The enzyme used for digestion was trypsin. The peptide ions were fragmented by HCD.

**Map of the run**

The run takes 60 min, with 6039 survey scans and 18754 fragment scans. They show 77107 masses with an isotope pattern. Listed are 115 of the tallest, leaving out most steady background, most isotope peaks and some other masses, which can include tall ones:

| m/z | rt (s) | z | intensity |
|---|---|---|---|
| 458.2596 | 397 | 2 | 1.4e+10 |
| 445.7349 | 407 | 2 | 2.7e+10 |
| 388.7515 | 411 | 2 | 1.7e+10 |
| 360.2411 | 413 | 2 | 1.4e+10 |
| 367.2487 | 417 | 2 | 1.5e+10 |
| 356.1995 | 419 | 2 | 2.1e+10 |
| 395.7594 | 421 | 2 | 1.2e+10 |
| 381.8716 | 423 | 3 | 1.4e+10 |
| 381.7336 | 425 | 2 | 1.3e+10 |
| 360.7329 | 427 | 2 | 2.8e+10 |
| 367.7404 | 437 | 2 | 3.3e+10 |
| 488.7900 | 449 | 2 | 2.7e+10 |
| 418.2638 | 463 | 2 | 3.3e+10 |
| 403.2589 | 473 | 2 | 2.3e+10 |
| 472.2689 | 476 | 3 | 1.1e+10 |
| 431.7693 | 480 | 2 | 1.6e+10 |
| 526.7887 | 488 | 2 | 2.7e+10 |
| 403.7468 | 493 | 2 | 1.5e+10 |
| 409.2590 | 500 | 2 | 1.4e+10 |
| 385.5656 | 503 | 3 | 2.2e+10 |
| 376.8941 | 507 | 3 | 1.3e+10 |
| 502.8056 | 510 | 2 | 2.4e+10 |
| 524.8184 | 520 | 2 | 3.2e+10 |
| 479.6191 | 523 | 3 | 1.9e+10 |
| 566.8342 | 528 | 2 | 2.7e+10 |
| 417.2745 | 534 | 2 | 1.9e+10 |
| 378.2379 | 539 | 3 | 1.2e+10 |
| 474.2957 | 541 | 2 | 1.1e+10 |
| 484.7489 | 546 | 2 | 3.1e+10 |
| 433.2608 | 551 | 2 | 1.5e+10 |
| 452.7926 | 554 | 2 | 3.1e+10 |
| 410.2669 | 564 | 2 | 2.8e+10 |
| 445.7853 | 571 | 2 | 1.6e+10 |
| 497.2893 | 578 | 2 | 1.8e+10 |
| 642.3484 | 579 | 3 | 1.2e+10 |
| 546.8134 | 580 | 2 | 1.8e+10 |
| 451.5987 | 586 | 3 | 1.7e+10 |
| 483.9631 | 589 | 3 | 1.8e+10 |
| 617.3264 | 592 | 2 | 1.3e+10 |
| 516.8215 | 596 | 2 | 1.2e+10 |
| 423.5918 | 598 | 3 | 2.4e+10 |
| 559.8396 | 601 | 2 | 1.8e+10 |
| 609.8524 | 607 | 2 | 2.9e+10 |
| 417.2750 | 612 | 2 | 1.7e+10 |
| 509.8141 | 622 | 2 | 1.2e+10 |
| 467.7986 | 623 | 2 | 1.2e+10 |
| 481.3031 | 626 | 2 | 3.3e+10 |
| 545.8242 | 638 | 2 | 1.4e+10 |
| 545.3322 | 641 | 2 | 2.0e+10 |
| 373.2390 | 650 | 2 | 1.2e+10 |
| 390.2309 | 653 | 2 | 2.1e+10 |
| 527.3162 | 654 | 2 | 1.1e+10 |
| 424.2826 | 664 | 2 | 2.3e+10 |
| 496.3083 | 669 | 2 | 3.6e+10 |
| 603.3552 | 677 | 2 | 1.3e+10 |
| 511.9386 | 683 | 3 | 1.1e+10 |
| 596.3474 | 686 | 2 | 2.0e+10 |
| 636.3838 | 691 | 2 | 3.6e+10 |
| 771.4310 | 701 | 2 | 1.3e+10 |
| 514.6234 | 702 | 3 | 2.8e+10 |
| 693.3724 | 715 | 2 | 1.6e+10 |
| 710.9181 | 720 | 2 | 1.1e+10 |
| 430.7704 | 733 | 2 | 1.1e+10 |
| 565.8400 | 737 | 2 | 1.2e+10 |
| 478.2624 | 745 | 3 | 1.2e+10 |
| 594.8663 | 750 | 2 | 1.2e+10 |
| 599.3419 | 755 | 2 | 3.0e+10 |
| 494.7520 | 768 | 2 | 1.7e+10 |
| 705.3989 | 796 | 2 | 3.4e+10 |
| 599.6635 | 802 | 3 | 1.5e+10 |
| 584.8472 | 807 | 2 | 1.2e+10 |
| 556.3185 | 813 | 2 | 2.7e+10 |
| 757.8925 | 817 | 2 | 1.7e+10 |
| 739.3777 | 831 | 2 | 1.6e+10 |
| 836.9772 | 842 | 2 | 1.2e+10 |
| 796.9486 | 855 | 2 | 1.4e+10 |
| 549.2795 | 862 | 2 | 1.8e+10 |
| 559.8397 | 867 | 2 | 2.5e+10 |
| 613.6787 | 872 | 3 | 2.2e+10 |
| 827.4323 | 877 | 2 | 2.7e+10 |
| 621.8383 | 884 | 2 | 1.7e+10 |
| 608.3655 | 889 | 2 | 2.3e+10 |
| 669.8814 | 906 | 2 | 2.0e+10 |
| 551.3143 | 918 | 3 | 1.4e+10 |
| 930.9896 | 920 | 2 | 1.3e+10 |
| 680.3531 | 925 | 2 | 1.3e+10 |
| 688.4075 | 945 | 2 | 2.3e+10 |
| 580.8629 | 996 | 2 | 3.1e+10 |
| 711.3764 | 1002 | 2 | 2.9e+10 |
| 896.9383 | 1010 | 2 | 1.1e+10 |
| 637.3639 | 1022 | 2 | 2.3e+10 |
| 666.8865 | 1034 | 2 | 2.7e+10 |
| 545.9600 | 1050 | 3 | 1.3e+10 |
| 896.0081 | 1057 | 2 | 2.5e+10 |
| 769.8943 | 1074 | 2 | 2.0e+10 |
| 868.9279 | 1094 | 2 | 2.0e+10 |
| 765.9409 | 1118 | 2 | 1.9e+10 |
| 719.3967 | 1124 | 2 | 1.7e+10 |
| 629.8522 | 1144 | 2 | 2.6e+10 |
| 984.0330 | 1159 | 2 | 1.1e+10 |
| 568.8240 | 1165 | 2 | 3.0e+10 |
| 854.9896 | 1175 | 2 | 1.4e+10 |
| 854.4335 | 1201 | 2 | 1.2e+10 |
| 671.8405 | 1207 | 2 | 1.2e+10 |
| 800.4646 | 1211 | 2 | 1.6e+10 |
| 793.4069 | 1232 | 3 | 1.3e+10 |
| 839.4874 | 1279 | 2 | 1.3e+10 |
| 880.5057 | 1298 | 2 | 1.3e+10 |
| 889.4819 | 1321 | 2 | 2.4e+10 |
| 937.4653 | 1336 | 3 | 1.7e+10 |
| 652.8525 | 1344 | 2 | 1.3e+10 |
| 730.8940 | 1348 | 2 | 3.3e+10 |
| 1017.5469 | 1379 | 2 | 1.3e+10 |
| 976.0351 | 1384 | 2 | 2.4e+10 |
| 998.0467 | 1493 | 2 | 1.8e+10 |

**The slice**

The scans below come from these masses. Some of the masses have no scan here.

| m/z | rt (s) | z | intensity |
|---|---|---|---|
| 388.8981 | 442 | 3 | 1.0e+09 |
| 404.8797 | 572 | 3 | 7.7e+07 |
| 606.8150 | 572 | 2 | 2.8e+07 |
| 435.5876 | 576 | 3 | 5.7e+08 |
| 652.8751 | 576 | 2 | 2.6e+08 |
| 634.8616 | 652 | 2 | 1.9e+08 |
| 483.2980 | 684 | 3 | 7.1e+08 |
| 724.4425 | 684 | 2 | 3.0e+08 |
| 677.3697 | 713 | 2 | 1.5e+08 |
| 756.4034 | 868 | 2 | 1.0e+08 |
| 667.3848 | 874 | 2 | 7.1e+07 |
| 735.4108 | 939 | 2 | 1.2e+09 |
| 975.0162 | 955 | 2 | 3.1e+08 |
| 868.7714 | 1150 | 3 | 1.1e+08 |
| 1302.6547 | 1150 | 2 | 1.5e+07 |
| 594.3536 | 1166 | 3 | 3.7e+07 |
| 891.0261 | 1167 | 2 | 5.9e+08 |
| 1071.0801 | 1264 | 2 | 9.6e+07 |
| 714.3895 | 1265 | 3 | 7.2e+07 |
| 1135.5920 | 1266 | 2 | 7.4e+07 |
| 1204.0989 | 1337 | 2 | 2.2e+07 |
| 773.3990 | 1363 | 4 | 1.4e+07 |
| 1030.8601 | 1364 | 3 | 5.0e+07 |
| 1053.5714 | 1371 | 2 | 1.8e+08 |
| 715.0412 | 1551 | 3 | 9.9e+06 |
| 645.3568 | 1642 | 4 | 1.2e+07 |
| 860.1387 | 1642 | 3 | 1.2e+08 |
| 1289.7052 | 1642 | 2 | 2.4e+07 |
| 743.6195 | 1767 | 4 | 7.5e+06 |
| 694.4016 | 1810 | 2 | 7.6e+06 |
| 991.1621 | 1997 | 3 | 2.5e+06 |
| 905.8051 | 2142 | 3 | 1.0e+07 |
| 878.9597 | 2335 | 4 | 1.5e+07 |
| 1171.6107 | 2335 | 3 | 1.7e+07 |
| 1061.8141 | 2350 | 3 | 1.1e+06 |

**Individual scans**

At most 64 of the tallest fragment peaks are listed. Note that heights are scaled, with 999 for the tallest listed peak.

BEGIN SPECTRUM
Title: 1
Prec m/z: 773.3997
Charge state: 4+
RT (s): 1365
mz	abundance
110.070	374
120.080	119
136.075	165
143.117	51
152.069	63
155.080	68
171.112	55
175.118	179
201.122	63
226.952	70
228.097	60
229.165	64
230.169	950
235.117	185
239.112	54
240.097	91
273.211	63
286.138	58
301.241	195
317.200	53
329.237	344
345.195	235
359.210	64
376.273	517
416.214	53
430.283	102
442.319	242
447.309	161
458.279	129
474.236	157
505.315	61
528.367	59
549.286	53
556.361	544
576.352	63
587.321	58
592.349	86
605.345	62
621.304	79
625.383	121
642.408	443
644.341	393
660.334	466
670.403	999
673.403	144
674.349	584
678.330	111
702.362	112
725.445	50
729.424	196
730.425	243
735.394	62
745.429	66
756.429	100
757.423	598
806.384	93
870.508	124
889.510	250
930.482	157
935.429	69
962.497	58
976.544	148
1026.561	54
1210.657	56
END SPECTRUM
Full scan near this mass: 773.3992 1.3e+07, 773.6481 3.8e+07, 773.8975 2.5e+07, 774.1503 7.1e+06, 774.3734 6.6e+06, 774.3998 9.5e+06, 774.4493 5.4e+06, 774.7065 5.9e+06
Peak identities: 376.273 [y1 +K[TMT6plex]] | 505.315 [y2 +E] | 592.349 [y3 +S] | 889.510 [y6 +PSL] | 976.544 [y7 +S] | 1210.657 [y9 +PH] | 359.210 [b1 +[TMT6plex]-E] | 474.236 [b2 +D] | 587.321 [b3 +I] | 644.341 [b4 +G] | 757.423 [b5 +L] | 870.508 [b6 +L] | 1026.561 [b8-H2O] | 729.424 [a5] | 286.138 [internal DIG] | 110.070 [immonium H] | 136.075 [immonium Y] | 230.169 [tag ion]
Candidate sequences:
1) [TMT6plex]-EDIGLLSSAVDATSEYPHSPSLSEK[TMT6plex] (99%)

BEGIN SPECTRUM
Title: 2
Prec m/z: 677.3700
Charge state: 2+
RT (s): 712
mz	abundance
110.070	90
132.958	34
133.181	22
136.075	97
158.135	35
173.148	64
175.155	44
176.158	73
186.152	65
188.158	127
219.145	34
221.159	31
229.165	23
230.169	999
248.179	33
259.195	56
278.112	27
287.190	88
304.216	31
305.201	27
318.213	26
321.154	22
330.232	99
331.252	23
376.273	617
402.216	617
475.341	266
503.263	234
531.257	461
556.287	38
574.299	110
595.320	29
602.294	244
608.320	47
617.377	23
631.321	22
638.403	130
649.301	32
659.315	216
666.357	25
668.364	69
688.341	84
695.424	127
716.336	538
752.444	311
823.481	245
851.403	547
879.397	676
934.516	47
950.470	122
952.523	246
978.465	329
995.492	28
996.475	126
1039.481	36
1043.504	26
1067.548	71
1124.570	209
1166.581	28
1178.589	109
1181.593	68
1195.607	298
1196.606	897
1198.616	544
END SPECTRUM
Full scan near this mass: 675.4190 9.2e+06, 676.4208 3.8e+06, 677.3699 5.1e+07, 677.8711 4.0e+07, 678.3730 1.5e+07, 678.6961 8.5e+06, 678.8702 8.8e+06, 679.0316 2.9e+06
Peak identities: 376.273 [y1 +K[TMT6plex]] | 475.341 [y2 +V] | 638.403 [y3 +Y] | 695.424 [y4 +G] | 752.444 [y5 +G] | 823.481 [y6 +A] | 952.523 [y7 +E] | 1067.548 [y8 +D] | 287.190 [b1 +[TMT6plex]-G] | 402.216 [b2 +D] | 531.257 [b3 +E] | 602.294 [b4 +A] | 659.315 [b5 +G] | 716.336 [b6 +G] | 879.397 [b7 +Y] | 978.465 [b8 +V] | 934.516 [y7-H2O] | 259.195 [a1] | 503.263 [a3] | 574.299 [a4] | 631.321 [a5] | 688.341 [a6] | 851.403 [a7] | 950.470 [a8] | 668.364 [parent-H2O++] | 278.112 [internal GGY] | 136.075 [immonium Y] | 230.169 [tag ion]
Candidate sequences:
1) [TMT6plex]-GDEAGGYVK[TMT6plex] (99%)

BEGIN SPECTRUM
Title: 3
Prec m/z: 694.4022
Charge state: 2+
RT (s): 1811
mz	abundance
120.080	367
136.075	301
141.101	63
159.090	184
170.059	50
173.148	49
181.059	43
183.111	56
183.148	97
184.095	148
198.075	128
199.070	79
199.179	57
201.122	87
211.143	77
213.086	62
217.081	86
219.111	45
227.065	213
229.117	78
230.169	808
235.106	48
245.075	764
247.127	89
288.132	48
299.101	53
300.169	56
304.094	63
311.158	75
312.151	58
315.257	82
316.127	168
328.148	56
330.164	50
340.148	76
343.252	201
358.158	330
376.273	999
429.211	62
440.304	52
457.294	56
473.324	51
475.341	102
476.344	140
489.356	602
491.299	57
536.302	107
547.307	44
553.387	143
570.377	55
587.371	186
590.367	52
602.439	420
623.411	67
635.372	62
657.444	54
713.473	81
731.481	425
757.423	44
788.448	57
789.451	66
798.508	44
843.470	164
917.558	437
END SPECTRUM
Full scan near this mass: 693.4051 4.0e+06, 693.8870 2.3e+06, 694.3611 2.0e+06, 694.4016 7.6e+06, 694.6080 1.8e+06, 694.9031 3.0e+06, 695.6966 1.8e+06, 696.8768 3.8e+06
Peak identities: 376.273 [y1 +K[TMT6plex]] | 489.356 [y2 +L] | 602.439 [y3 +I] | 731.481 [y4 +E] | 917.558 [y5 +W] | 245.075 [b2 +ED] | 358.158 [b3 +L] | 713.473 [y4-H2O] | 227.065 [b2-H2O] | 340.148 [b3-H2O] | 217.081 [a2] | 330.164 [a3] | 201.122 [internal DL-CO] | 229.117 [internal DL] | 288.132 [internal WE-CO] | 300.169 [internal IW] | 316.127 [internal WE] | 429.211 [internal IWE] | 159.090 [immonium W] | 230.169 [tag ion]
Candidate sequences:
1) EDLIWEILK[TMT6plex] (99%)

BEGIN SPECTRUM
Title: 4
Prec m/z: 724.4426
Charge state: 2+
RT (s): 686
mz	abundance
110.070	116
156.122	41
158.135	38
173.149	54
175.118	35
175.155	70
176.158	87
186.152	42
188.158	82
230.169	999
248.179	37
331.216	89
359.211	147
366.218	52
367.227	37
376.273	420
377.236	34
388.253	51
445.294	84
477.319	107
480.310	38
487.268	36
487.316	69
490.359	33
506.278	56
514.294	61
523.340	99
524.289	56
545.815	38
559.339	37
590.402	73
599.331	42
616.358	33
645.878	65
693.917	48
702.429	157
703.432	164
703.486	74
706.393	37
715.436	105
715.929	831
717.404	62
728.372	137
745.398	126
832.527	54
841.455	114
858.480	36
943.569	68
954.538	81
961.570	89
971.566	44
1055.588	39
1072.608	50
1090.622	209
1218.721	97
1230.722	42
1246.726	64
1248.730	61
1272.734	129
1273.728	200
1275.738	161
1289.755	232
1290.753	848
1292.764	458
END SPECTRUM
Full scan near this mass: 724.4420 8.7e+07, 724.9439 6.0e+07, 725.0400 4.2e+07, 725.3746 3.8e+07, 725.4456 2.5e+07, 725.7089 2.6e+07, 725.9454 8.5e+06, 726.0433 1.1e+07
Peak identities: 376.273 [y1 +K[TMT6plex]] | 477.319 [y2 +T] | 590.402 [y3 +I] | 703.486 [y4 +I] | 832.527 [y5 +E] | 961.570 [y6 +E] | 559.339 [y7++ +R] | 331.216 [b1 +[TMT6plex]-T] | 487.316 [b2 +R] | 616.358 [b3 +E] | 745.398 [b4 +E] | 858.480 [b5 +I] | 971.566 [b6 +I] | 1072.608 [b7 +T] | 599.331 [b3-NH3] | 728.372 [b4-NH3] | 841.455 [b5-NH3] | 954.538 [b6-NH3] | 1055.588 [b7-NH3] | 717.404 [a4] | 943.569 [a6] | 715.436 [parent-H2O++] | 715.929 [parent-NH3++] | 230.169 [tag ion]
Candidate sequences:
1) [TMT6plex]-TREEIITK[TMT6plex] (99%)

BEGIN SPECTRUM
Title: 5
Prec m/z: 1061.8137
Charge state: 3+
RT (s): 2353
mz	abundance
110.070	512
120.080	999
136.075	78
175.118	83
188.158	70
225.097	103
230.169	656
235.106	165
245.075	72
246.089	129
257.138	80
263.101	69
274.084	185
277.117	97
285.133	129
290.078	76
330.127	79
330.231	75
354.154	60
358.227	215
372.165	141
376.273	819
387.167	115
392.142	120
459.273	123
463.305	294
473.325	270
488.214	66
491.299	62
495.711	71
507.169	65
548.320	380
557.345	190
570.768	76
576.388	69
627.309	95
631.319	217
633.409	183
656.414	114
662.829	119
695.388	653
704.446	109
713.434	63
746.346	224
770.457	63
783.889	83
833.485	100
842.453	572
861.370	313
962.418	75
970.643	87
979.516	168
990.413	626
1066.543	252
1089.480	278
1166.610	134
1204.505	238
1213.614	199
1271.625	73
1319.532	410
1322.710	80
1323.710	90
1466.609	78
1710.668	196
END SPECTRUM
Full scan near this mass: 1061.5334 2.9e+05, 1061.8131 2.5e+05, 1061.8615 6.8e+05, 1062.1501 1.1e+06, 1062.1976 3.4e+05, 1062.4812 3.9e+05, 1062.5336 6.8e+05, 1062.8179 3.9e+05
Peak identities: 376.273 [y1 +K[TMT6plex]] | 491.299 [y2 +D] | 548.320 [y3 +G] | 695.388 [y4 +F] | 842.453 [y5 +F] | 979.516 [y6 +H] | 1066.543 [y7 +S] | 1213.614 [y8 +F] | 358.227 [b1 +[TMT6plex]-Q] | 459.273 [b2 +T] | 631.319 [b4 +GD] | 746.346 [b5 +D] | 861.370 [b6 +D] | 990.413 [b7 +E] | 1089.480 [b8 +V] | 1204.505 [b9 +D] | 1319.532 [b10 +D] | 1466.609 [b11 +F] | 1710.668 [b13 +ED] | 330.231 [a1] | 962.418 [a7] | 225.097 [internal SH] | 235.106 [internal FS] | 245.075 [internal DE] | 257.138 [internal HF-CO] | 263.101 [internal DF] | 277.117 [internal FE] | 285.133 [internal HF] | 330.127 [internal VDD] | 354.154 [internal FSH-H2O] | 372.165 [internal FSH] | 392.142 [internal DFE] | 507.169 [internal DDFE] | 110.070 [immonium H] | 120.080 [immonium F] | 230.169 [tag ion]
Candidate sequences:
1) [TMT6plex]-QTGDDDEVDDFEDFIFSHFFGDK[TMT6plex] (99%)

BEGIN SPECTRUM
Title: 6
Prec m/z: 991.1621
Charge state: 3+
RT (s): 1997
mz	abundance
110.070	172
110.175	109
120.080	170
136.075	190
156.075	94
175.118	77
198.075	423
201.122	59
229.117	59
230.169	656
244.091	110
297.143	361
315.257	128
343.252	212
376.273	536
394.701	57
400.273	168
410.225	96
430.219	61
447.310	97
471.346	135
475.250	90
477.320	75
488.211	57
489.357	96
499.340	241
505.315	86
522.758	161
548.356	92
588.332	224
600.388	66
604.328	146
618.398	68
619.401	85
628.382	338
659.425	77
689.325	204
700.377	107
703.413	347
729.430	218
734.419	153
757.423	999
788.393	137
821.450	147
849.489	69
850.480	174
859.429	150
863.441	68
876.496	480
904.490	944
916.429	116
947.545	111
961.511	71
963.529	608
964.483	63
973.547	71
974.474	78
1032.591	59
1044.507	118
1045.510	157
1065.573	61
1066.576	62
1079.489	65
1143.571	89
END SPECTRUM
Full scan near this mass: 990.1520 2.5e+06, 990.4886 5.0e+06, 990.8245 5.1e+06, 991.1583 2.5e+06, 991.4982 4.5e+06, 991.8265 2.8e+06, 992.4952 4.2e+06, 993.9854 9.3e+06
Peak identities: 376.273 [y1 +K[TMT6plex]] | 477.320 [y2 +T] | 703.413 [y4 +PE] | 850.480 [y5 +F] | 475.250 [b2 +[TMT6plex]-NM] | 588.332 [b3 +I] | 120.080 [immonium F] | 230.169 [tag ion]
Candidate sequences:
1) [TMT6plex]-NMIPFDQM[Oxidation]TIDDLNEVFPETK[TMT6plex] (85%)
2) none of these (15%)
Further peaks fit a co-eluting peptide: [TMT6plex]-AEGSDVANAVLDGADC[Carbamidomethyl]IM[Oxidation]LSGETAK[TMT6plex] (3+, m/z 990.15): 447.310 [y2] | 548.356 [y3] | 689.325 [b5] | 734.419 [y5] | 788.393 [b6] | 821.450 [y6] | 859.429 [b7] | 1044.507 [b9] | 1143.571 [b10]

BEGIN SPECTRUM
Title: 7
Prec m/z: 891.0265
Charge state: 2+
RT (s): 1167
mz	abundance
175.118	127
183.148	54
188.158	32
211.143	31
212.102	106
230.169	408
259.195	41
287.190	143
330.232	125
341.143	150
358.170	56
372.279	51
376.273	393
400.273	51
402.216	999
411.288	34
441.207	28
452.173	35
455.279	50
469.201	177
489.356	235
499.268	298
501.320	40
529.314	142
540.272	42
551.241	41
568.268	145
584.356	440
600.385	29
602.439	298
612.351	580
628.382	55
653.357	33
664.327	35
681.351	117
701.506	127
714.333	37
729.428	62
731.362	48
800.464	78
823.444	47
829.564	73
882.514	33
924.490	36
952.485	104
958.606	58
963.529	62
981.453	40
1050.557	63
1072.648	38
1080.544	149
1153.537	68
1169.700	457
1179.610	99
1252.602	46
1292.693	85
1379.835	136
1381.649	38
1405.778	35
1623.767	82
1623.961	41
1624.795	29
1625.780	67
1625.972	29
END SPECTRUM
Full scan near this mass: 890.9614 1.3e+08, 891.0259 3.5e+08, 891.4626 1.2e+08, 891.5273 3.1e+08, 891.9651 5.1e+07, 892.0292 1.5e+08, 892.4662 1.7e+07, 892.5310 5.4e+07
Peak identities: 376.273 [y1 +K[TMT6plex]] | 489.356 [y2 +I] | 602.439 [y3 +L] | 701.506 [y4 +V] | 829.564 [y5 +Q] | 958.606 [y6 +E] | 1072.648 [y7 +N] | 1169.700 [y8 +P] | 1379.835 [y10 +PI] | 287.190 [b1 +[TMT6plex]-G] | 402.216 [b2 +D] | 499.268 [b3 +P] | 612.351 [b4 +I] | 823.444 [b6 +PN] | 952.485 [b7 +E] | 1080.544 [b8 +Q] | 1179.610 [b9 +V] | 1292.693 [b10 +L] | 1405.778 [b11 +I] | 259.195 [a1] | 584.356 [a4] | 924.490 [a7] | 882.514 [parent-NH3++] | 183.148 [internal PI-CO] | 211.143 [internal PI] | 212.102 [internal PN] | 341.143 [internal PNE] | 469.201 [internal PNEQ] | 568.268 [internal PNEQV] | 681.351 [internal PNEQVL] | 230.169 [tag ion]
Candidate sequences:
1) [TMT6plex]-GDPIPNEQVLIK[TMT6plex] (99%)

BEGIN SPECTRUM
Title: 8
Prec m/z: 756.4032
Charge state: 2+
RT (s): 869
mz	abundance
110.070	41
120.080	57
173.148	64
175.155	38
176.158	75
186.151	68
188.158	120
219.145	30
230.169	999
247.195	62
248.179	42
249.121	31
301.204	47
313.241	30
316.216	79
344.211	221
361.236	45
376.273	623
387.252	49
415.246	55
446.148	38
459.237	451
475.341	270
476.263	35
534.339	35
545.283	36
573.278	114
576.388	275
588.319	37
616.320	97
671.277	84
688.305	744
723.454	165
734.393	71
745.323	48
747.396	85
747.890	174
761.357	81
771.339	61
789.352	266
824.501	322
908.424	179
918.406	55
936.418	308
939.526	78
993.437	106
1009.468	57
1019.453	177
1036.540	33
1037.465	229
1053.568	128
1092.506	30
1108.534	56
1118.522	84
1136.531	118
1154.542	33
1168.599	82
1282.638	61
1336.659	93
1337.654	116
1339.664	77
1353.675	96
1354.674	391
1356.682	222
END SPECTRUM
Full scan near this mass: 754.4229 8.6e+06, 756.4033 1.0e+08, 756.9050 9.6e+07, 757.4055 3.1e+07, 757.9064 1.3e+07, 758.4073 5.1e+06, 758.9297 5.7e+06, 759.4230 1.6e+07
Peak identities: 376.273 [y1 +K[TMT6plex]] | 475.341 [y2 +V] | 576.388 [y3 +T] | 723.454 [y4 +F] | 824.501 [y5 +T] | 939.526 [y6 +D] | 1053.568 [y7 +N] | 1168.599 [y8 +D] | 344.211 [b1 +[TMT6plex]-N] | 459.237 [b2 +D] | 573.278 [b3 +N] | 688.305 [b4 +D] | 789.352 [b5 +T] | 936.418 [b6 +F] | 1037.465 [b7 +T] | 1136.531 [b8 +V] | 1036.540 [y7-NH3] | 671.277 [b4-NH3] | 771.339 [b5-H2O] | 918.406 [b6-H2O] | 1019.453 [b7-H2O] | 1118.522 [b8-H2O] | 316.216 [a1] | 545.283 [a3] | 761.357 [a5] | 908.424 [a6] | 1009.468 [a7] | 1108.534 [a8] | 747.396 [parent-H2O++] | 747.890 [parent-NH3++] | 249.121 [internal TF] | 446.148 [internal DNDT] | 120.080 [immonium F] | 230.169 [tag ion]
Candidate sequences:
1) [TMT6plex]-NDNDTFTVK[TMT6plex] (99%)

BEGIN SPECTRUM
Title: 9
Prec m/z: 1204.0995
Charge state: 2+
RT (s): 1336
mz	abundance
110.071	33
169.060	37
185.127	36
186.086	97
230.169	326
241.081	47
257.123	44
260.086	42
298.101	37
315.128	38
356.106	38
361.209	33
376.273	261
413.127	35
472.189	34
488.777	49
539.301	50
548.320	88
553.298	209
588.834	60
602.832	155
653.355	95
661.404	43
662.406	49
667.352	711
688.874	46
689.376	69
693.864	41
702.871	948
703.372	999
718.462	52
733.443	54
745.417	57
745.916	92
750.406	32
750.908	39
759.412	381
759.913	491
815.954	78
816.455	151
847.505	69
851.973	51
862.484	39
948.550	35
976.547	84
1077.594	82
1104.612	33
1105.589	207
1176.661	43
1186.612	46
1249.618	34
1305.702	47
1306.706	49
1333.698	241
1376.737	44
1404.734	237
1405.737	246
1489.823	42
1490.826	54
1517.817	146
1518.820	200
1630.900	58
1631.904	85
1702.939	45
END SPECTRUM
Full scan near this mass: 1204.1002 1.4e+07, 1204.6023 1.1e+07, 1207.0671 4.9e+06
Peak identities: 361.209 [b1 +[TMT6plex]-M] | 718.462 [b2 +K[TMT6plex]] | 847.505 [b3 +E] | 976.547 [b4 +E] | 1105.589 [b5 +E] | 1333.698 [b7 +VE] | 1404.734 [b8 +A] | 1517.817 [b9 +L] | 759.412 [b9++] | 1630.900 [b10 +L] | 815.954 [b10++] | 260.086 [y3-NH3] | 750.406 [b9-H2O++] | 948.550 [a4] | 1077.594 [a5] | 1305.702 [a7] | 1376.737 [a8] | 1489.823 [a9] | 257.123 [internal AGQ] | 315.128 [internal GQE] | 230.169 [tag ion] | 750.908 [b9-H2O++ M+1] | 759.913 [b9++ M+1] | 816.455 [b10++ M+1] | 1306.706 [a7 M+1] | 1405.737 [b8 M+1] | 1490.826 [a9 M+1] | 1518.820 [b9 M+1] | 1631.904 [b10 M+1]
Candidate sequences:
1) [TMT6plex]-MK[TMT6plex]EEEVEALLAGQEDSNG (99%)

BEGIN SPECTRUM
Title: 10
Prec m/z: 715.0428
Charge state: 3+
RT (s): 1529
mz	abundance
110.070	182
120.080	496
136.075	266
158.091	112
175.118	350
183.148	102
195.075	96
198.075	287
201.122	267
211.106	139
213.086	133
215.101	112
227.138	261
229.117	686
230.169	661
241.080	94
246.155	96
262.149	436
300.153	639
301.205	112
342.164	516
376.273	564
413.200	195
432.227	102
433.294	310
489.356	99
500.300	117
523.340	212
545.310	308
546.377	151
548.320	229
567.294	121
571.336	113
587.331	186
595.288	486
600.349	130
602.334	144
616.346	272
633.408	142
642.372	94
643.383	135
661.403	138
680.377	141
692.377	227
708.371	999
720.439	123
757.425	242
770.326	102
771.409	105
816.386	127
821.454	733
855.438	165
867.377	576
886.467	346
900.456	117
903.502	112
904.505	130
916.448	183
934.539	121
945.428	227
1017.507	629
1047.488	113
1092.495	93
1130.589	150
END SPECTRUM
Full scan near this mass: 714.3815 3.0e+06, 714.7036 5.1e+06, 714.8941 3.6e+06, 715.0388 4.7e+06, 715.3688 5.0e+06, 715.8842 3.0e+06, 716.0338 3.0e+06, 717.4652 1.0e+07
Peak identities: 376.273 [y1 +K[TMT6plex]] | 489.356 [y2 +L] | 546.377 [y3 +G] | 633.408 [y4 +S] | 720.439 [y5 +S] | 571.336 [b3 +[TMT6plex]-NVQ] | 642.372 [b4 +A] | 771.409 [b5 +E] | 900.456 [b6 +E] | 1047.488 [b7 +M[Oxidation]] | 120.080 [immonium F] | 230.169 [tag ion]
Candidate sequences:
1) [TMT6plex]-NVQAEEM[Oxidation]VEFSSGLK[TMT6plex] picked at isotope +1 (90%)

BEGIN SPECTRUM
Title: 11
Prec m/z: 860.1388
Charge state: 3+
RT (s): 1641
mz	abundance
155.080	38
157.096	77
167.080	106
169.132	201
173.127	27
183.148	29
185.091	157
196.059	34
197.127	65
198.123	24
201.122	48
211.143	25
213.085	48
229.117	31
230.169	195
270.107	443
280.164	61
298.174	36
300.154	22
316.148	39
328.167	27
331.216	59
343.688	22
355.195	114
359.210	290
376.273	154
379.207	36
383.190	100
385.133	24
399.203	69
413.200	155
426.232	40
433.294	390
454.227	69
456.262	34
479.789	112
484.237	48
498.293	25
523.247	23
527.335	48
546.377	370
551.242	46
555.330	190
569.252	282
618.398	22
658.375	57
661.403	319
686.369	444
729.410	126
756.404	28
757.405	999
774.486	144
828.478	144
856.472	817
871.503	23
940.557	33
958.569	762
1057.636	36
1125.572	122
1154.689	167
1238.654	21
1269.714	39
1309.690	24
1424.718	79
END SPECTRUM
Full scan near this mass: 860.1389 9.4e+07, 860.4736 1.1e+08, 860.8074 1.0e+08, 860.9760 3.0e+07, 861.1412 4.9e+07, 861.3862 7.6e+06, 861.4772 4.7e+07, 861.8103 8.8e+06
Peak identities: 376.273 [y1 +K[TMT6plex]] | 433.294 [y2 +G] | 546.377 [y3 +L] | 661.403 [y4 +D] | 774.486 [y5 +L] | 958.569 [y7 +PS] | 479.789 [y7++] | 1057.636 [y8 +V] | 1154.689 [y9 +P] | 1269.714 [y10 +D] | 359.210 [b1 +[TMT6plex]-E] | 456.262 [b2 +P] | 555.330 [b3 +V] | 686.369 [b4 +M] | 757.405 [b5 +A] | 856.472 [b6 +V] | 1125.572 [b9 +PGD] | 1238.654 [b10 +L] | 1309.690 [b11 +A] | 1424.718 [b12 +D] | 940.557 [y7-H2O] | 331.216 [a1] | 527.335 [a3] | 658.375 [a4] | 729.410 [a5] | 828.478 [a6] | 155.080 [internal PG] | 157.096 [internal PS-CO] | 167.080 [internal PS-H2O] | 169.132 [internal PV-CO] | 173.127 [internal SL-CO] | 185.091 [internal PS] | 197.127 [internal PV] | 201.122 [internal SL] | 213.085 [internal DP] | 229.117 [internal DL] | 270.107 [internal PGD] | 280.164 [internal PSL-H2O] | 298.174 [internal PSL] | 300.154 [internal DLA] | 316.148 [internal SLD] | 328.167 [internal PVM] | 383.190 [internal PGDL] | 399.203 [internal PVMA] | 413.200 [internal PSLD] | 454.227 [internal PGDLA] | 569.252 [internal PGDLAD] | 230.169 [tag ion]
Candidate sequences:
1) [TMT6plex]-EPVMAVPGDLADPVPSLDLGK[TMT6plex] (99%)

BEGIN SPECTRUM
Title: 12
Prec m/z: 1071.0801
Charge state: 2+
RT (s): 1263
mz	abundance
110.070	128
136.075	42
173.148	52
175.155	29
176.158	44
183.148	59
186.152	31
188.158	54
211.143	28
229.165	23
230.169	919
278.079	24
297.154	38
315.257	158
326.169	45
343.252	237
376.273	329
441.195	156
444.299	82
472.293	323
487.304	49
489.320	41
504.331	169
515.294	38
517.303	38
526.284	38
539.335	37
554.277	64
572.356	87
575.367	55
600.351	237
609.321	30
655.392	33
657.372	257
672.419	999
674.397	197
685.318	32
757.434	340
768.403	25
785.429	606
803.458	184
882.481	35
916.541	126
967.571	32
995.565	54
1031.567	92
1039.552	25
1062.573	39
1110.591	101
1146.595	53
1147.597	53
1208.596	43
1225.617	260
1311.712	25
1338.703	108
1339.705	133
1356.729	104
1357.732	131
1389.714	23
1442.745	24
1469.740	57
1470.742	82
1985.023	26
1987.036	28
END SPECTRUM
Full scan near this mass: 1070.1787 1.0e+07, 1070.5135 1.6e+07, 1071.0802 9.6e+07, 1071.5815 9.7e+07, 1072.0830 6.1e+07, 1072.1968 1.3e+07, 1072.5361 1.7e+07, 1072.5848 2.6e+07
Peak identities: 376.273 [y1 +K[TMT6plex]] | 504.331 [y2 +Q] | 575.367 [y3 +A] | 672.419 [y4 +P] | 803.458 [y5 +M] | 916.541 [y6 +L] | 1031.567 [y7 +D] | 1146.595 [y8 +D] | 1356.729 [y10 +PI] | 343.252 [b1 +[TMT6plex]-L] | 472.293 [b2 +E] | 600.351 [b3 +Q] | 657.372 [b4 +G] | 785.429 [b5 +Q] | 882.481 [b6 +P] | 995.565 [b7 +I] | 1110.591 [b8 +D] | 1225.617 [b9 +D] | 1338.703 [b10 +L] | 1469.740 [b11 +M] | 487.304 [y2-NH3] | 655.392 [y4-NH3] | 1339.705 [y10-NH3] | 768.403 [b5-NH3] | 1208.596 [b9-NH3] | 315.257 [a1] | 444.299 [a2] | 572.356 [a3] | 757.434 [a5] | 967.571 [a7] | 1062.573 [parent-NH3++] | 183.148 [internal PI-CO] | 211.143 [internal PI] | 297.154 [internal PAQ] | 326.169 [internal PID] | 441.195 [internal PIDD] | 554.277 [internal PIDDL] | 685.318 [internal PIDDLM] | 230.169 [tag ion] | 1147.597 [y8 M+1] | 1357.732 [y10 M+1] | 1470.742 [b11 M+1]
Candidate sequences:
1) [TMT6plex]-LEQGQPIDDLMPAQK[TMT6plex] (99%)

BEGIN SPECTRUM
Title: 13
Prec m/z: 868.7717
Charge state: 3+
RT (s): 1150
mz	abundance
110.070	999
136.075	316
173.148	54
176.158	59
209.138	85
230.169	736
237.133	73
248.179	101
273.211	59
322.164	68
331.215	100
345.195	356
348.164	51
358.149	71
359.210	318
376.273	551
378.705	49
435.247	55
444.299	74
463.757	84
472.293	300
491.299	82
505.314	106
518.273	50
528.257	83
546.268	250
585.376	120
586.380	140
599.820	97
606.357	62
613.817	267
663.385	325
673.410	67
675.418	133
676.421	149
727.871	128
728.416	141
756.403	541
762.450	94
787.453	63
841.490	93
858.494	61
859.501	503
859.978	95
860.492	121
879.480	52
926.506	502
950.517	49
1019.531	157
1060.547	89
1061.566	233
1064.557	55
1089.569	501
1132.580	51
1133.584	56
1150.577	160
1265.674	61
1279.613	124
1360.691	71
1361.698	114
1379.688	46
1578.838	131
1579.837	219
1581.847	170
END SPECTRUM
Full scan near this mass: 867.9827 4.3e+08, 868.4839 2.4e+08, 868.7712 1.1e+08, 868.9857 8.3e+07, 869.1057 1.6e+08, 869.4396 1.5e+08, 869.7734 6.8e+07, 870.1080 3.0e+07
Peak identities: 376.273 [y1 +K[TMT6plex]] | 505.314 [y2 +E] | 606.357 [y3 +T] | 663.385 [y4 +G] | 762.450 [y5 +V] | 859.501 [y6 +P] | 1019.531 [y7 +C[Carbamidomethyl]] | 1150.577 [y8 +M] | 1279.613 [y9 +E] | 345.195 [b1 +[TMT6plex]-N[Deamidated]] | 546.268 [b4 +GGS] | 756.403 [b6 +PI] | 926.506 [b8 +IG] | 1089.569 [b9 +Y] | 613.817 [b10++ +H] | 727.871 [b12++ +VE] | 841.490 [y6-H2O] | 528.257 [b4-H2O] | 518.273 [a4] | 209.138 [internal HV-CO] | 237.133 [internal HV] | 358.149 [internal GYH] | 110.070 [immonium H] | 136.075 [immonium Y] | 230.169 [tag ion]
Candidate sequences:
1) [TMT6plex]-N[Deamidated]GGSPIIGYHVEMC[Carbamidomethyl]PVGTEK[TMT6plex] (99%)

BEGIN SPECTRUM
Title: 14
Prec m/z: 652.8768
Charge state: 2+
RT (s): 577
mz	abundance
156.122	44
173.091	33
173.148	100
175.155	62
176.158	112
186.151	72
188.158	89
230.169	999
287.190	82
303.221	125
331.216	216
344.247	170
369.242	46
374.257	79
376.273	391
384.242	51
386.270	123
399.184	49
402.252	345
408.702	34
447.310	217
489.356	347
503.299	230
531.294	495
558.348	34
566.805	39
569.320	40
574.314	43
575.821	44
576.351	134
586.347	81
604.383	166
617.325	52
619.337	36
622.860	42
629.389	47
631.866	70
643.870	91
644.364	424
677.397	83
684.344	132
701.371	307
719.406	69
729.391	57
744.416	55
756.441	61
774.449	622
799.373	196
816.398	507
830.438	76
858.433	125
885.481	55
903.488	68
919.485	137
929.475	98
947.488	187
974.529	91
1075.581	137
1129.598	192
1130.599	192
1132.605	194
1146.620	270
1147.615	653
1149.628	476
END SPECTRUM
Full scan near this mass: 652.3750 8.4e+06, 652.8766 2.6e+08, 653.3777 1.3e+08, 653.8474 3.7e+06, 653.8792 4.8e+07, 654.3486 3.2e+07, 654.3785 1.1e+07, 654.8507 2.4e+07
Peak identities: 376.273 [y1 +K[TMT6plex]] | 447.310 [y2 +A] | 576.351 [y3 +E] | 677.397 [y4 +T] | 774.449 [y5 +P] | 903.488 [y6 +E] | 974.529 [y7 +A] | 331.216 [b1 +[TMT6plex]-T] | 402.252 [b2 +A] | 531.294 [b3 +E] | 729.391 [b5 +PT] | 858.433 [b6 +E] | 929.475 [b7 +A] | 756.441 [y5-H2O] | 885.481 [y6-H2O] | 384.242 [b2-H2O] | 303.221 [a1] | 374.257 [a2] | 503.299 [a3] | 830.438 [a6] | 643.870 [parent-H2O++] | 644.364 [parent-NH3++] | 399.184 [internal AEPT] | 230.169 [tag ion]
Candidate sequences:
1) [TMT6plex]-TAEPTEAK[TMT6plex] (90%)

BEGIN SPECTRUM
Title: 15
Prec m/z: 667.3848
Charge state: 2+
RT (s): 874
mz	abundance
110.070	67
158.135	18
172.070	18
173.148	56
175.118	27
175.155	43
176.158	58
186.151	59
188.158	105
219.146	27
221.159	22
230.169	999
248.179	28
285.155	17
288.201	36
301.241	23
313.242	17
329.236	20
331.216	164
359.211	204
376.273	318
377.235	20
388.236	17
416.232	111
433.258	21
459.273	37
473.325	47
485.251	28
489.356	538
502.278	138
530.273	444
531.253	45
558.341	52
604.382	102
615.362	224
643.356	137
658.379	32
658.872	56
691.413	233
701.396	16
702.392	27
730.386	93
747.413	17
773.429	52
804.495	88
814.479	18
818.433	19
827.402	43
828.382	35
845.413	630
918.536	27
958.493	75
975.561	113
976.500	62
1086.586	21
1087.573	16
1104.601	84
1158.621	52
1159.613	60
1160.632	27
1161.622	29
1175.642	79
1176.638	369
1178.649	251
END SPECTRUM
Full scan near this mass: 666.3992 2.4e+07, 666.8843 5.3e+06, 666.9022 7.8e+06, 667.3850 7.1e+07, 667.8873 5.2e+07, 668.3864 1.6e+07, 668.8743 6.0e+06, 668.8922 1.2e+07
Peak identities: 376.273 [y1 +K[TMT6plex]] | 489.356 [y2 +L] | 604.382 [y3 +D] | 691.413 [y4 +S] | 804.495 [y5 +I] | 918.536 [y6 +N] | 975.561 [y7 +G] | 359.211 [b1 +[TMT6plex]-E] | 416.232 [b2 +G] | 530.273 [b3 +N] | 643.356 [b4 +I] | 730.386 [b5 +S] | 845.413 [b6 +D] | 958.493 [b7 +L] | 827.402 [b6-H2O] | 828.382 [b6-NH3] | 331.216 [a1] | 388.236 [a2] | 502.278 [a3] | 615.362 [a4] | 702.392 [a5] | 658.379 [parent-H2O++] | 658.872 [parent-NH3++] | 172.070 [internal GN] | 285.155 [internal GNI] | 230.169 [tag ion]
Candidate sequences:
1) [TMT6plex]-EGNISDLK[TMT6plex] (99%)

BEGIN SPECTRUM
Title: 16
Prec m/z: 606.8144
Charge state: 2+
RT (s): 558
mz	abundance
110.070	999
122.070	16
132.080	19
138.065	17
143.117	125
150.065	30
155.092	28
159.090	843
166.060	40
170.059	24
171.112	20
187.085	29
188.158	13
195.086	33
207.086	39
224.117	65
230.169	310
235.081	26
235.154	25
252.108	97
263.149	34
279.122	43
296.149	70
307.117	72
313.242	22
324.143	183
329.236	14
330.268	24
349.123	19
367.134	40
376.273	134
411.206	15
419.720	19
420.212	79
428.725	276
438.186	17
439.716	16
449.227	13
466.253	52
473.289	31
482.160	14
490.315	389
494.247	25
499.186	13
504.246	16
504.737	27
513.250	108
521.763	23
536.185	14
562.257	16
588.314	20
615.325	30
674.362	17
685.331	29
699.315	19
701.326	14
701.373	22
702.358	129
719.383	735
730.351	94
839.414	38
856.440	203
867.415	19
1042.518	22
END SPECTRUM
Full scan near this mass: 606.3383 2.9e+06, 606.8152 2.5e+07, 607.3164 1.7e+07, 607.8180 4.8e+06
Peak identities: 376.273 [y1 +K[TMT6plex]] | 490.315 [y2 +N] | 719.383 [y4 +ND] | 856.440 [y5 +H] | 428.725 [y5++] | 1042.518 [y6 +W] | 521.763 [y6++] | 171.112 [b2 +GI] | 494.247 [b4 +WH] | 473.289 [y2-NH3] | 588.314 [y3-NH3] | 701.373 [y4-H2O] | 702.358 [y4-NH3] | 839.414 [y5-NH3] | 419.720 [y5-H2O++] | 420.212 [y5-NH3++] | 513.250 [y6-NH3++] | 143.117 [a2] | 466.253 [a4] | 252.108 [internal HN] | 296.149 [internal WH-CO] | 324.143 [internal WH] | 367.134 [internal HND] | 438.186 [internal WHN] | 110.070 [immonium H] | 159.090 [immonium W] | 230.169 [tag ion]
Candidate sequences:
1) GIWHNDNK[TMT6plex] (95%)

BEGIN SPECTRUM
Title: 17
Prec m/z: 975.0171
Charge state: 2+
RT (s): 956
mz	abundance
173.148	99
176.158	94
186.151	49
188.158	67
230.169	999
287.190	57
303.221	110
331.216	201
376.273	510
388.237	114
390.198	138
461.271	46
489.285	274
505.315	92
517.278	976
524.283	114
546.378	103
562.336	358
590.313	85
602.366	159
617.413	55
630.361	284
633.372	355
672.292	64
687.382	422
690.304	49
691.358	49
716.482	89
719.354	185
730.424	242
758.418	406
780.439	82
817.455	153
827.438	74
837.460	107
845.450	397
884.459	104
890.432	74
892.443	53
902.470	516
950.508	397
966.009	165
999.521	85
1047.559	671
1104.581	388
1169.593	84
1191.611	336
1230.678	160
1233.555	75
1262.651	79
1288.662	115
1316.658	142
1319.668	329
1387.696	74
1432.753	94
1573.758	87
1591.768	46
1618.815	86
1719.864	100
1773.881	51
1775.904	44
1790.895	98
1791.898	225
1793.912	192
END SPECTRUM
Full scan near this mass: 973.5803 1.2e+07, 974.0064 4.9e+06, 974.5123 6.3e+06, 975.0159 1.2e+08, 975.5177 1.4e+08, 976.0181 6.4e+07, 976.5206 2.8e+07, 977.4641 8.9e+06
Peak identities: 376.273 [y1 +K[TMT6plex]] | 505.315 [y2 +E] | 562.336 [y3 +G] | 1432.753 [y13] | 1618.815 [y15 +GE] | 331.216 [b1 +[TMT6plex]-T] | 388.237 [b2 +G] | 517.278 [b3 +E] | 890.432 [b8] | 1387.696 [b13] | 1573.758 [b15 +GE] | 303.221 [a1] | 489.285 [a3] | 966.009 [parent-H2O++] | 230.169 [tag ion]
Candidate sequences:
1) [TMT6plex]-TGETGASGPPGFVGEK[TMT6plex] (99%)

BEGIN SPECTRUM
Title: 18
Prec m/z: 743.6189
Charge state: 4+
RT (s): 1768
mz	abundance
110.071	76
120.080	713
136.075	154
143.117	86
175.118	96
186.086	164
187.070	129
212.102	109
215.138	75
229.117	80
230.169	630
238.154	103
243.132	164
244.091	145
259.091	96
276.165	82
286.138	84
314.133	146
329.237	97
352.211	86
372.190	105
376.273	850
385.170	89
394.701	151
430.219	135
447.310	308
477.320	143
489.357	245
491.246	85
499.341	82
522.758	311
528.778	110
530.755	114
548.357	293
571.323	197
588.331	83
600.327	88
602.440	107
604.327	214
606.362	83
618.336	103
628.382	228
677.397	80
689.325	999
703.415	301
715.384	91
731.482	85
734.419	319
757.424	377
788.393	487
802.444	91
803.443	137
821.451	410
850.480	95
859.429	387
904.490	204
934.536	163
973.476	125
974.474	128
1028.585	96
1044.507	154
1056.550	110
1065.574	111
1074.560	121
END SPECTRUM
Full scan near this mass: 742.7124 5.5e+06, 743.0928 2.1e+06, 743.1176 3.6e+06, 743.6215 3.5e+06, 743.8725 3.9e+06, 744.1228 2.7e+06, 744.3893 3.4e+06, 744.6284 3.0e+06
Same neutral mass as scan 6, at another charge, but 4 min earlier. A modification may sit on another residue here, which would move the fragments between the two sites. The peaks in common include that scan's y1, y2, y4 and y5.
Peak identities: 376.273 [y1 +K[TMT6plex]] | 477.320 [y2 +T] | 606.362 [y3 +E] | 703.415 [y4 +P] | 352.211 [y4++] | 850.480 [y5 +F] | 491.246 [b2 +[TMT6plex]-NM[Oxidation]] | 604.327 [b3 +I] | 120.080 [immonium F] | 230.169 [tag ion]
Candidate sequences:
1) [TMT6plex]-NM[Oxidation]IPFDQMTIDDLNEVFPETK[TMT6plex] (90%)

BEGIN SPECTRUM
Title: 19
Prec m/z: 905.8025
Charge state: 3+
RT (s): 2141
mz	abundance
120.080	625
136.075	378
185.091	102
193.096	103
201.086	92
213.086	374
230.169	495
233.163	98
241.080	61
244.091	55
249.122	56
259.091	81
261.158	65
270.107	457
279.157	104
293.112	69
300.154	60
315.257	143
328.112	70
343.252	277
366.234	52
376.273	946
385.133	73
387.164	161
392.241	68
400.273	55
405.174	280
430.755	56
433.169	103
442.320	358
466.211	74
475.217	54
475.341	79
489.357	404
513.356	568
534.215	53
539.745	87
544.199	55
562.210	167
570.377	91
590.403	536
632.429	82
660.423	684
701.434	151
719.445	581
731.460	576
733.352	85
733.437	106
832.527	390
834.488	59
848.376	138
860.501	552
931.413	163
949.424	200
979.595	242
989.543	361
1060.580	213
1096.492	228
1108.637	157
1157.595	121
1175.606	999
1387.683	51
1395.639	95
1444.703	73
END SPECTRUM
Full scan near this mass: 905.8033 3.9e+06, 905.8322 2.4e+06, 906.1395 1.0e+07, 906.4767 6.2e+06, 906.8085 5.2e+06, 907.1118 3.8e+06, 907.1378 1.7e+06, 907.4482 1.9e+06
Peak identities: 376.273 [y1 +K[TMT6plex]] | 489.357 [y2 +L] | 590.403 [y3 +T] | 719.445 [y4 +E] | 832.527 [y5 +L] | 979.595 [y6 +F] | 1108.637 [y7 +E] | 343.252 [b1 +[TMT6plex]-I] | 442.320 [b2 +V] | 513.356 [b3 +A] | 660.423 [b4 +F] | 731.460 [b5 +A] | 860.501 [b6 +E] | 989.543 [b7 +E] | 1060.580 [b8 +A] | 1175.606 [b9 +D] | 1387.683 [b11 +PD] | 1444.703 [b12 +G] | 701.434 [y4-H2O] | 1157.595 [b9-H2O] | 315.257 [a1] | 632.429 [a4] | 185.091 [internal DP-CO] | 201.086 [internal AE] | 213.086 [internal DP] | 233.163 [internal FL-CO] | 241.080 [internal EE-H2O] | 259.091 [internal EE] | 261.158 [internal FL] | 270.107 [internal PDG] | 293.112 [internal YE] | 328.112 [internal DPD] | 385.133 [internal DPDG] | 433.169 [internal PDGY] | 562.210 [internal PDGYE] | 120.080 [immonium F] | 136.075 [immonium Y] | 230.169 [tag ion]
Candidate sequences:
1) [TMT6plex]-IVAFAEEADPDGYEFLETLK[TMT6plex] (99%)

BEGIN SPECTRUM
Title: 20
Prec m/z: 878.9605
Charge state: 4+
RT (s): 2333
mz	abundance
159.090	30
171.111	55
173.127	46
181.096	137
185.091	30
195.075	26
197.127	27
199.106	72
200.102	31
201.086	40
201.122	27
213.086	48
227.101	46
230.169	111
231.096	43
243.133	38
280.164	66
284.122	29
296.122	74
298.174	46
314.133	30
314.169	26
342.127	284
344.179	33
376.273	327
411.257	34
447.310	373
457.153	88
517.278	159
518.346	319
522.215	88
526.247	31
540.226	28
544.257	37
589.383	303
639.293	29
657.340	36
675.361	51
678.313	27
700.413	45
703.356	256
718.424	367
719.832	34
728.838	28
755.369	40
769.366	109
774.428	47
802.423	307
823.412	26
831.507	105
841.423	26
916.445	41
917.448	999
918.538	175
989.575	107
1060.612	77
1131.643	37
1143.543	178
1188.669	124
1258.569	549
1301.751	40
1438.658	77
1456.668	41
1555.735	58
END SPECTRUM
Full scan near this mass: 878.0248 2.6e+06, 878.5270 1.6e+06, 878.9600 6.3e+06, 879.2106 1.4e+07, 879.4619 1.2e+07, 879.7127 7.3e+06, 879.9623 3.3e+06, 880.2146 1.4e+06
Peak identities: 376.273 [y1 +K[TMT6plex]] | 447.310 [y2 +A] | 518.346 [y3 +A] | 589.383 [y4 +A] | 718.424 [y5 +E] | 831.507 [y6 +I] | 918.538 [y7 +S] | 989.575 [y8 +A] | 1060.612 [y9 +A] | 1131.643 [y10 +A] | 1188.669 [y11 +G] | 1301.751 [y12 +L] | 517.278 [b3 +[TMT6plex]-GTE] | 703.356 [b4 +W] | 802.423 [b5 +V] | 917.448 [b6 +D] | 1143.543 [b8 +PE] | 1258.569 [b9 +D] | 1456.668 [b11 +PT] | 1555.735 [b12 +V] | 700.413 [y5-H2O] | 1438.658 [b11-H2O] | 675.361 [a4] | 774.428 [a5] | 171.111 [internal LG] | 173.127 [internal TV-CO] | 181.096 [internal PT-H2O] | 185.091 [internal DP-CO] | 199.106 [internal PT] | 200.102 [internal GAA] | 201.086 [internal AE] | 201.122 [internal TV] | 213.086 [internal DP] | 227.101 [internal PE] | 231.096 [internal TE] | 243.133 [internal EL] | 280.164 [internal PTV-H2O] | 296.122 [internal DPT-H2O] | 298.174 [internal PTV] | 314.133 [internal DPT] | 314.169 [internal IAE] | 342.127 [internal DPE] | 344.179 [internal TEL] | 411.257 [internal PTVI] | 457.153 [internal DPED] | 540.226 [internal PEDPT] | 639.293 [internal PEDPTV] | 159.090 [immonium W] | 230.169 [tag ion]
Candidate sequences:
1) [TMT6plex]-GTEWVDPEDPTVIAETELLGAAASIEAAAK[TMT6plex] (99%)

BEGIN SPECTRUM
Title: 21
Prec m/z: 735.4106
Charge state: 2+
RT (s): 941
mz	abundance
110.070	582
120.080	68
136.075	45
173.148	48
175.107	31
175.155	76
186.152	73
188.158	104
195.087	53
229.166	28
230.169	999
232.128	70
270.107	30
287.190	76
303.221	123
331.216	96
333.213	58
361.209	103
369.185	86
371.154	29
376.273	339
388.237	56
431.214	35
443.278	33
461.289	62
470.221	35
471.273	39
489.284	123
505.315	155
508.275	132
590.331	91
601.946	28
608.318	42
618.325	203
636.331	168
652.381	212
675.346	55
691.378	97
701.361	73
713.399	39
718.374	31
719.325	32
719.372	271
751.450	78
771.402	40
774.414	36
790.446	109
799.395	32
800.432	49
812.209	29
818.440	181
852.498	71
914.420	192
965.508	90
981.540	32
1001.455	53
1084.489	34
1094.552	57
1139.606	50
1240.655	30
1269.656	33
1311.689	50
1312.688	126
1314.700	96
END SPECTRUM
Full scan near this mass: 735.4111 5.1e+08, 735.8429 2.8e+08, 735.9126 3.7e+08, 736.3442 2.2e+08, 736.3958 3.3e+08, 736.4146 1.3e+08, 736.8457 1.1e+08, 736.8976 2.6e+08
Peak identities: 376.273 [y1 +K[TMT6plex]] | 505.315 [y2 +E] | 652.381 [y3 +F] | 751.450 [y4 +V] | 852.498 [y5 +T] | 981.540 [y6 +E] | 1139.606 [y8 +GT] | 331.216 [b1 +[TMT6plex]-T] | 388.237 [b2 +G] | 489.284 [b3 +T] | 618.325 [b4 +E] | 719.372 [b5 +T] | 818.440 [b6 +V] | 965.508 [b7 +F] | 1094.552 [b8 +E] | 471.273 [b3-H2O] | 701.361 [b5-H2O] | 800.432 [b6-H2O] | 303.221 [a1] | 461.289 [a3] | 590.331 [a4] | 691.378 [a5] | 790.446 [a6] | 120.080 [immonium F] | 230.169 [tag ion]
Candidate sequences:
1) [TMT6plex]-TGTETVFEK[TMT6plex] (99%)

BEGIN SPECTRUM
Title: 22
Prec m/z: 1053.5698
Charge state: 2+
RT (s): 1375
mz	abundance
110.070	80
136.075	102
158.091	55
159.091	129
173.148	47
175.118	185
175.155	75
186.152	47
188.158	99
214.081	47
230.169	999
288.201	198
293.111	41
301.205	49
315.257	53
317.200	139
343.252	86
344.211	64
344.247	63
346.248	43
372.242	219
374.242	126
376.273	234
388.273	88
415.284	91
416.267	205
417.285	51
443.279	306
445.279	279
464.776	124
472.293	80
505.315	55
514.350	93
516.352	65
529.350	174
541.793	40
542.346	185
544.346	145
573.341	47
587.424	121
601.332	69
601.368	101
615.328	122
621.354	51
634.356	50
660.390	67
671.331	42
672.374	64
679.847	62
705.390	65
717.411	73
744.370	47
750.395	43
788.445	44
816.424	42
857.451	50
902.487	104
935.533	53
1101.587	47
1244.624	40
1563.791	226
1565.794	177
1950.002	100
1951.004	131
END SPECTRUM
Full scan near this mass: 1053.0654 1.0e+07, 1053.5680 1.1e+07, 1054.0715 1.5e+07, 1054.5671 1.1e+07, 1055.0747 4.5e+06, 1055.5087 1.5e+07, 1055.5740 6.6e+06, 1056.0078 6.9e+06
Peak identities: 376.273 [y1 +K[TMT6plex]] | 505.315 [y2 +E] | 634.356 [y3 +E] | 705.390 [y4 +A] | 317.200 [b1 +[TMT6plex]-S] | 416.267 [b2 +V] | 529.350 [b3 +L] | 660.390 [b4 +M] | 717.411 [b5 +G] | 788.445 [b6 +A] | 902.487 [b7 +N] | 388.273 [a2] | 230.169 [tag ion]
Candidate sequences:
1) [TMT6plex]-SVLMGANIASEVAEEK[TMT6plex] (99%)

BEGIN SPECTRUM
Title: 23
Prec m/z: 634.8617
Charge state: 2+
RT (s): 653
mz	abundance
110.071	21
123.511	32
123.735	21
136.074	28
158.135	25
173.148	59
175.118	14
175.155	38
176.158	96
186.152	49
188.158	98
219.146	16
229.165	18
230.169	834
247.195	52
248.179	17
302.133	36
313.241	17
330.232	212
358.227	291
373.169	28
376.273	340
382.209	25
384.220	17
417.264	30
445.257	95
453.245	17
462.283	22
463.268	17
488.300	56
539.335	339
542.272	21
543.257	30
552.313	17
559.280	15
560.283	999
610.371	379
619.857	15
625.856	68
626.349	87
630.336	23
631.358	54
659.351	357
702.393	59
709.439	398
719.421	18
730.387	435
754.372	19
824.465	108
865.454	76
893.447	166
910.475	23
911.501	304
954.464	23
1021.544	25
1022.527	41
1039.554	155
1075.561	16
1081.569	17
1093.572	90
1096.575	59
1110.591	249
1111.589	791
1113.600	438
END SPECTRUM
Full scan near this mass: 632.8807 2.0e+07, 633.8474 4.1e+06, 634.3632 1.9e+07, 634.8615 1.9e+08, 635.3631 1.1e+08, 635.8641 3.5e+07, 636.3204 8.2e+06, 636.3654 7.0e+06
Peak identities: 376.273 [y1 +K[TMT6plex]] | 539.335 [y2 +Y] | 610.371 [y3 +A] | 709.439 [y4 +V] | 824.465 [y5 +D] | 911.501 [y6 +S] | 358.227 [b1 +[TMT6plex]-Q] | 445.257 [b2 +S] | 560.283 [b3 +D] | 659.351 [b4 +V] | 730.387 [b5 +A] | 893.447 [b6 +Y] | 542.272 [b3-H2O] | 543.257 [b3-NH3] | 330.232 [a1] | 417.264 [a2] | 631.358 [a4] | 702.393 [a5] | 865.454 [a6] | 625.856 [parent-H2O++] | 626.349 [parent-NH3++] | 302.133 [internal SDV] | 373.169 [internal SDVA] | 136.074 [immonium Y] | 230.169 [tag ion]
Candidate sequences:
1) [TMT6plex]-QSDVAYK[TMT6plex] (99%)

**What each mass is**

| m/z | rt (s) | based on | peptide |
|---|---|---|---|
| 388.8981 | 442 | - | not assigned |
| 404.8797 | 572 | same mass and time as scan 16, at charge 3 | GIWHNDNK[TMT6plex] |
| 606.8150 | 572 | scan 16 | GIWHNDNK[TMT6plex] |
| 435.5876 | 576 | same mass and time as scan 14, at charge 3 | [TMT6plex]-TAEPTEAK[TMT6plex] |
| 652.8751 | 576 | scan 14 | [TMT6plex]-TAEPTEAK[TMT6plex] |
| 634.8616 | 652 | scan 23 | [TMT6plex]-QSDVAYK[TMT6plex] |
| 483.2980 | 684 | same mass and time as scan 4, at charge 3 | [TMT6plex]-TREEIITK[TMT6plex] |
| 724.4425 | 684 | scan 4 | [TMT6plex]-TREEIITK[TMT6plex] |
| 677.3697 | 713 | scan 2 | [TMT6plex]-GDEAGGYVK[TMT6plex] |
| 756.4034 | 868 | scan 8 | [TMT6plex]-NDNDTFTVK[TMT6plex] |
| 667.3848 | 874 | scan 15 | [TMT6plex]-EGNISDLK[TMT6plex] |
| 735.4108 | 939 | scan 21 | [TMT6plex]-TGTETVFEK[TMT6plex] |
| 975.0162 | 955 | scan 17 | [TMT6plex]-TGETGASGPPGFVGEK[TMT6plex] |
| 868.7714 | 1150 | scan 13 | [TMT6plex]-N[Deamidated]GGSPIIGYHVEMC[Carbamidomethyl]PVGTEK[TMT6plex] |
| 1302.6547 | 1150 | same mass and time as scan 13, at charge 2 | [TMT6plex]-N[Deamidated]GGSPIIGYHVEMC[Carbamidomethyl]PVGTEK[TMT6plex] |
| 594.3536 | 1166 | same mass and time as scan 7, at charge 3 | [TMT6plex]-GDPIPNEQVLIK[TMT6plex] |
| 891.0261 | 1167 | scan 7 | [TMT6plex]-GDPIPNEQVLIK[TMT6plex] |
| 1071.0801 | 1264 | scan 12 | [TMT6plex]-LEQGQPIDDLMPAQK[TMT6plex] |
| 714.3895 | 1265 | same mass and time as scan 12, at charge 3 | [TMT6plex]-LEQGQPIDDLMPAQK[TMT6plex] |
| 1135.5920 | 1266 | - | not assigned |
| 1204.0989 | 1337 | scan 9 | [TMT6plex]-MK[TMT6plex]EEEVEALLAGQEDSNG |
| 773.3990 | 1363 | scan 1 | [TMT6plex]-EDIGLLSSAVDATSEYPHSPSLSEK[TMT6plex] |
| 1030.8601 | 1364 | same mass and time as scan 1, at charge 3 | [TMT6plex]-EDIGLLSSAVDATSEYPHSPSLSEK[TMT6plex] |
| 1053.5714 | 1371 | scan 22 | [TMT6plex]-SVLMGANIASEVAEEK[TMT6plex] |
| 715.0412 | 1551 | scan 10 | [TMT6plex]-NVQAEEM[Oxidation]VEFSSGLK[TMT6plex] picked at isotope +1 |
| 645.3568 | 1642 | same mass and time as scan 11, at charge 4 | [TMT6plex]-EPVMAVPGDLADPVPSLDLGK[TMT6plex] |
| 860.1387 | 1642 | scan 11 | [TMT6plex]-EPVMAVPGDLADPVPSLDLGK[TMT6plex] |
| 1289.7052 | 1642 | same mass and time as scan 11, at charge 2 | [TMT6plex]-EPVMAVPGDLADPVPSLDLGK[TMT6plex] |
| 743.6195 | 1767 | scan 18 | [TMT6plex]-NM[Oxidation]IPFDQMTIDDLNEVFPETK[TMT6plex] |
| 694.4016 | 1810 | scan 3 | EDLIWEILK[TMT6plex] |
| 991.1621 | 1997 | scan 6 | [TMT6plex]-NMIPFDQM[Oxidation]TIDDLNEVFPETK[TMT6plex] |
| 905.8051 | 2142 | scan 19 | [TMT6plex]-IVAFAEEADPDGYEFLETLK[TMT6plex] |
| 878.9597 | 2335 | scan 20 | [TMT6plex]-GTEWVDPEDPTVIAETELLGAAASIEAAAK[TMT6plex] |
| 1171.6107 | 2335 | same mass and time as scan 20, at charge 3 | [TMT6plex]-GTEWVDPEDPTVIAETELLGAAASIEAAAK[TMT6plex] |
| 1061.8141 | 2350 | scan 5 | [TMT6plex]-QTGDDDEVDDFEDFIFSHFFGDK[TMT6plex] |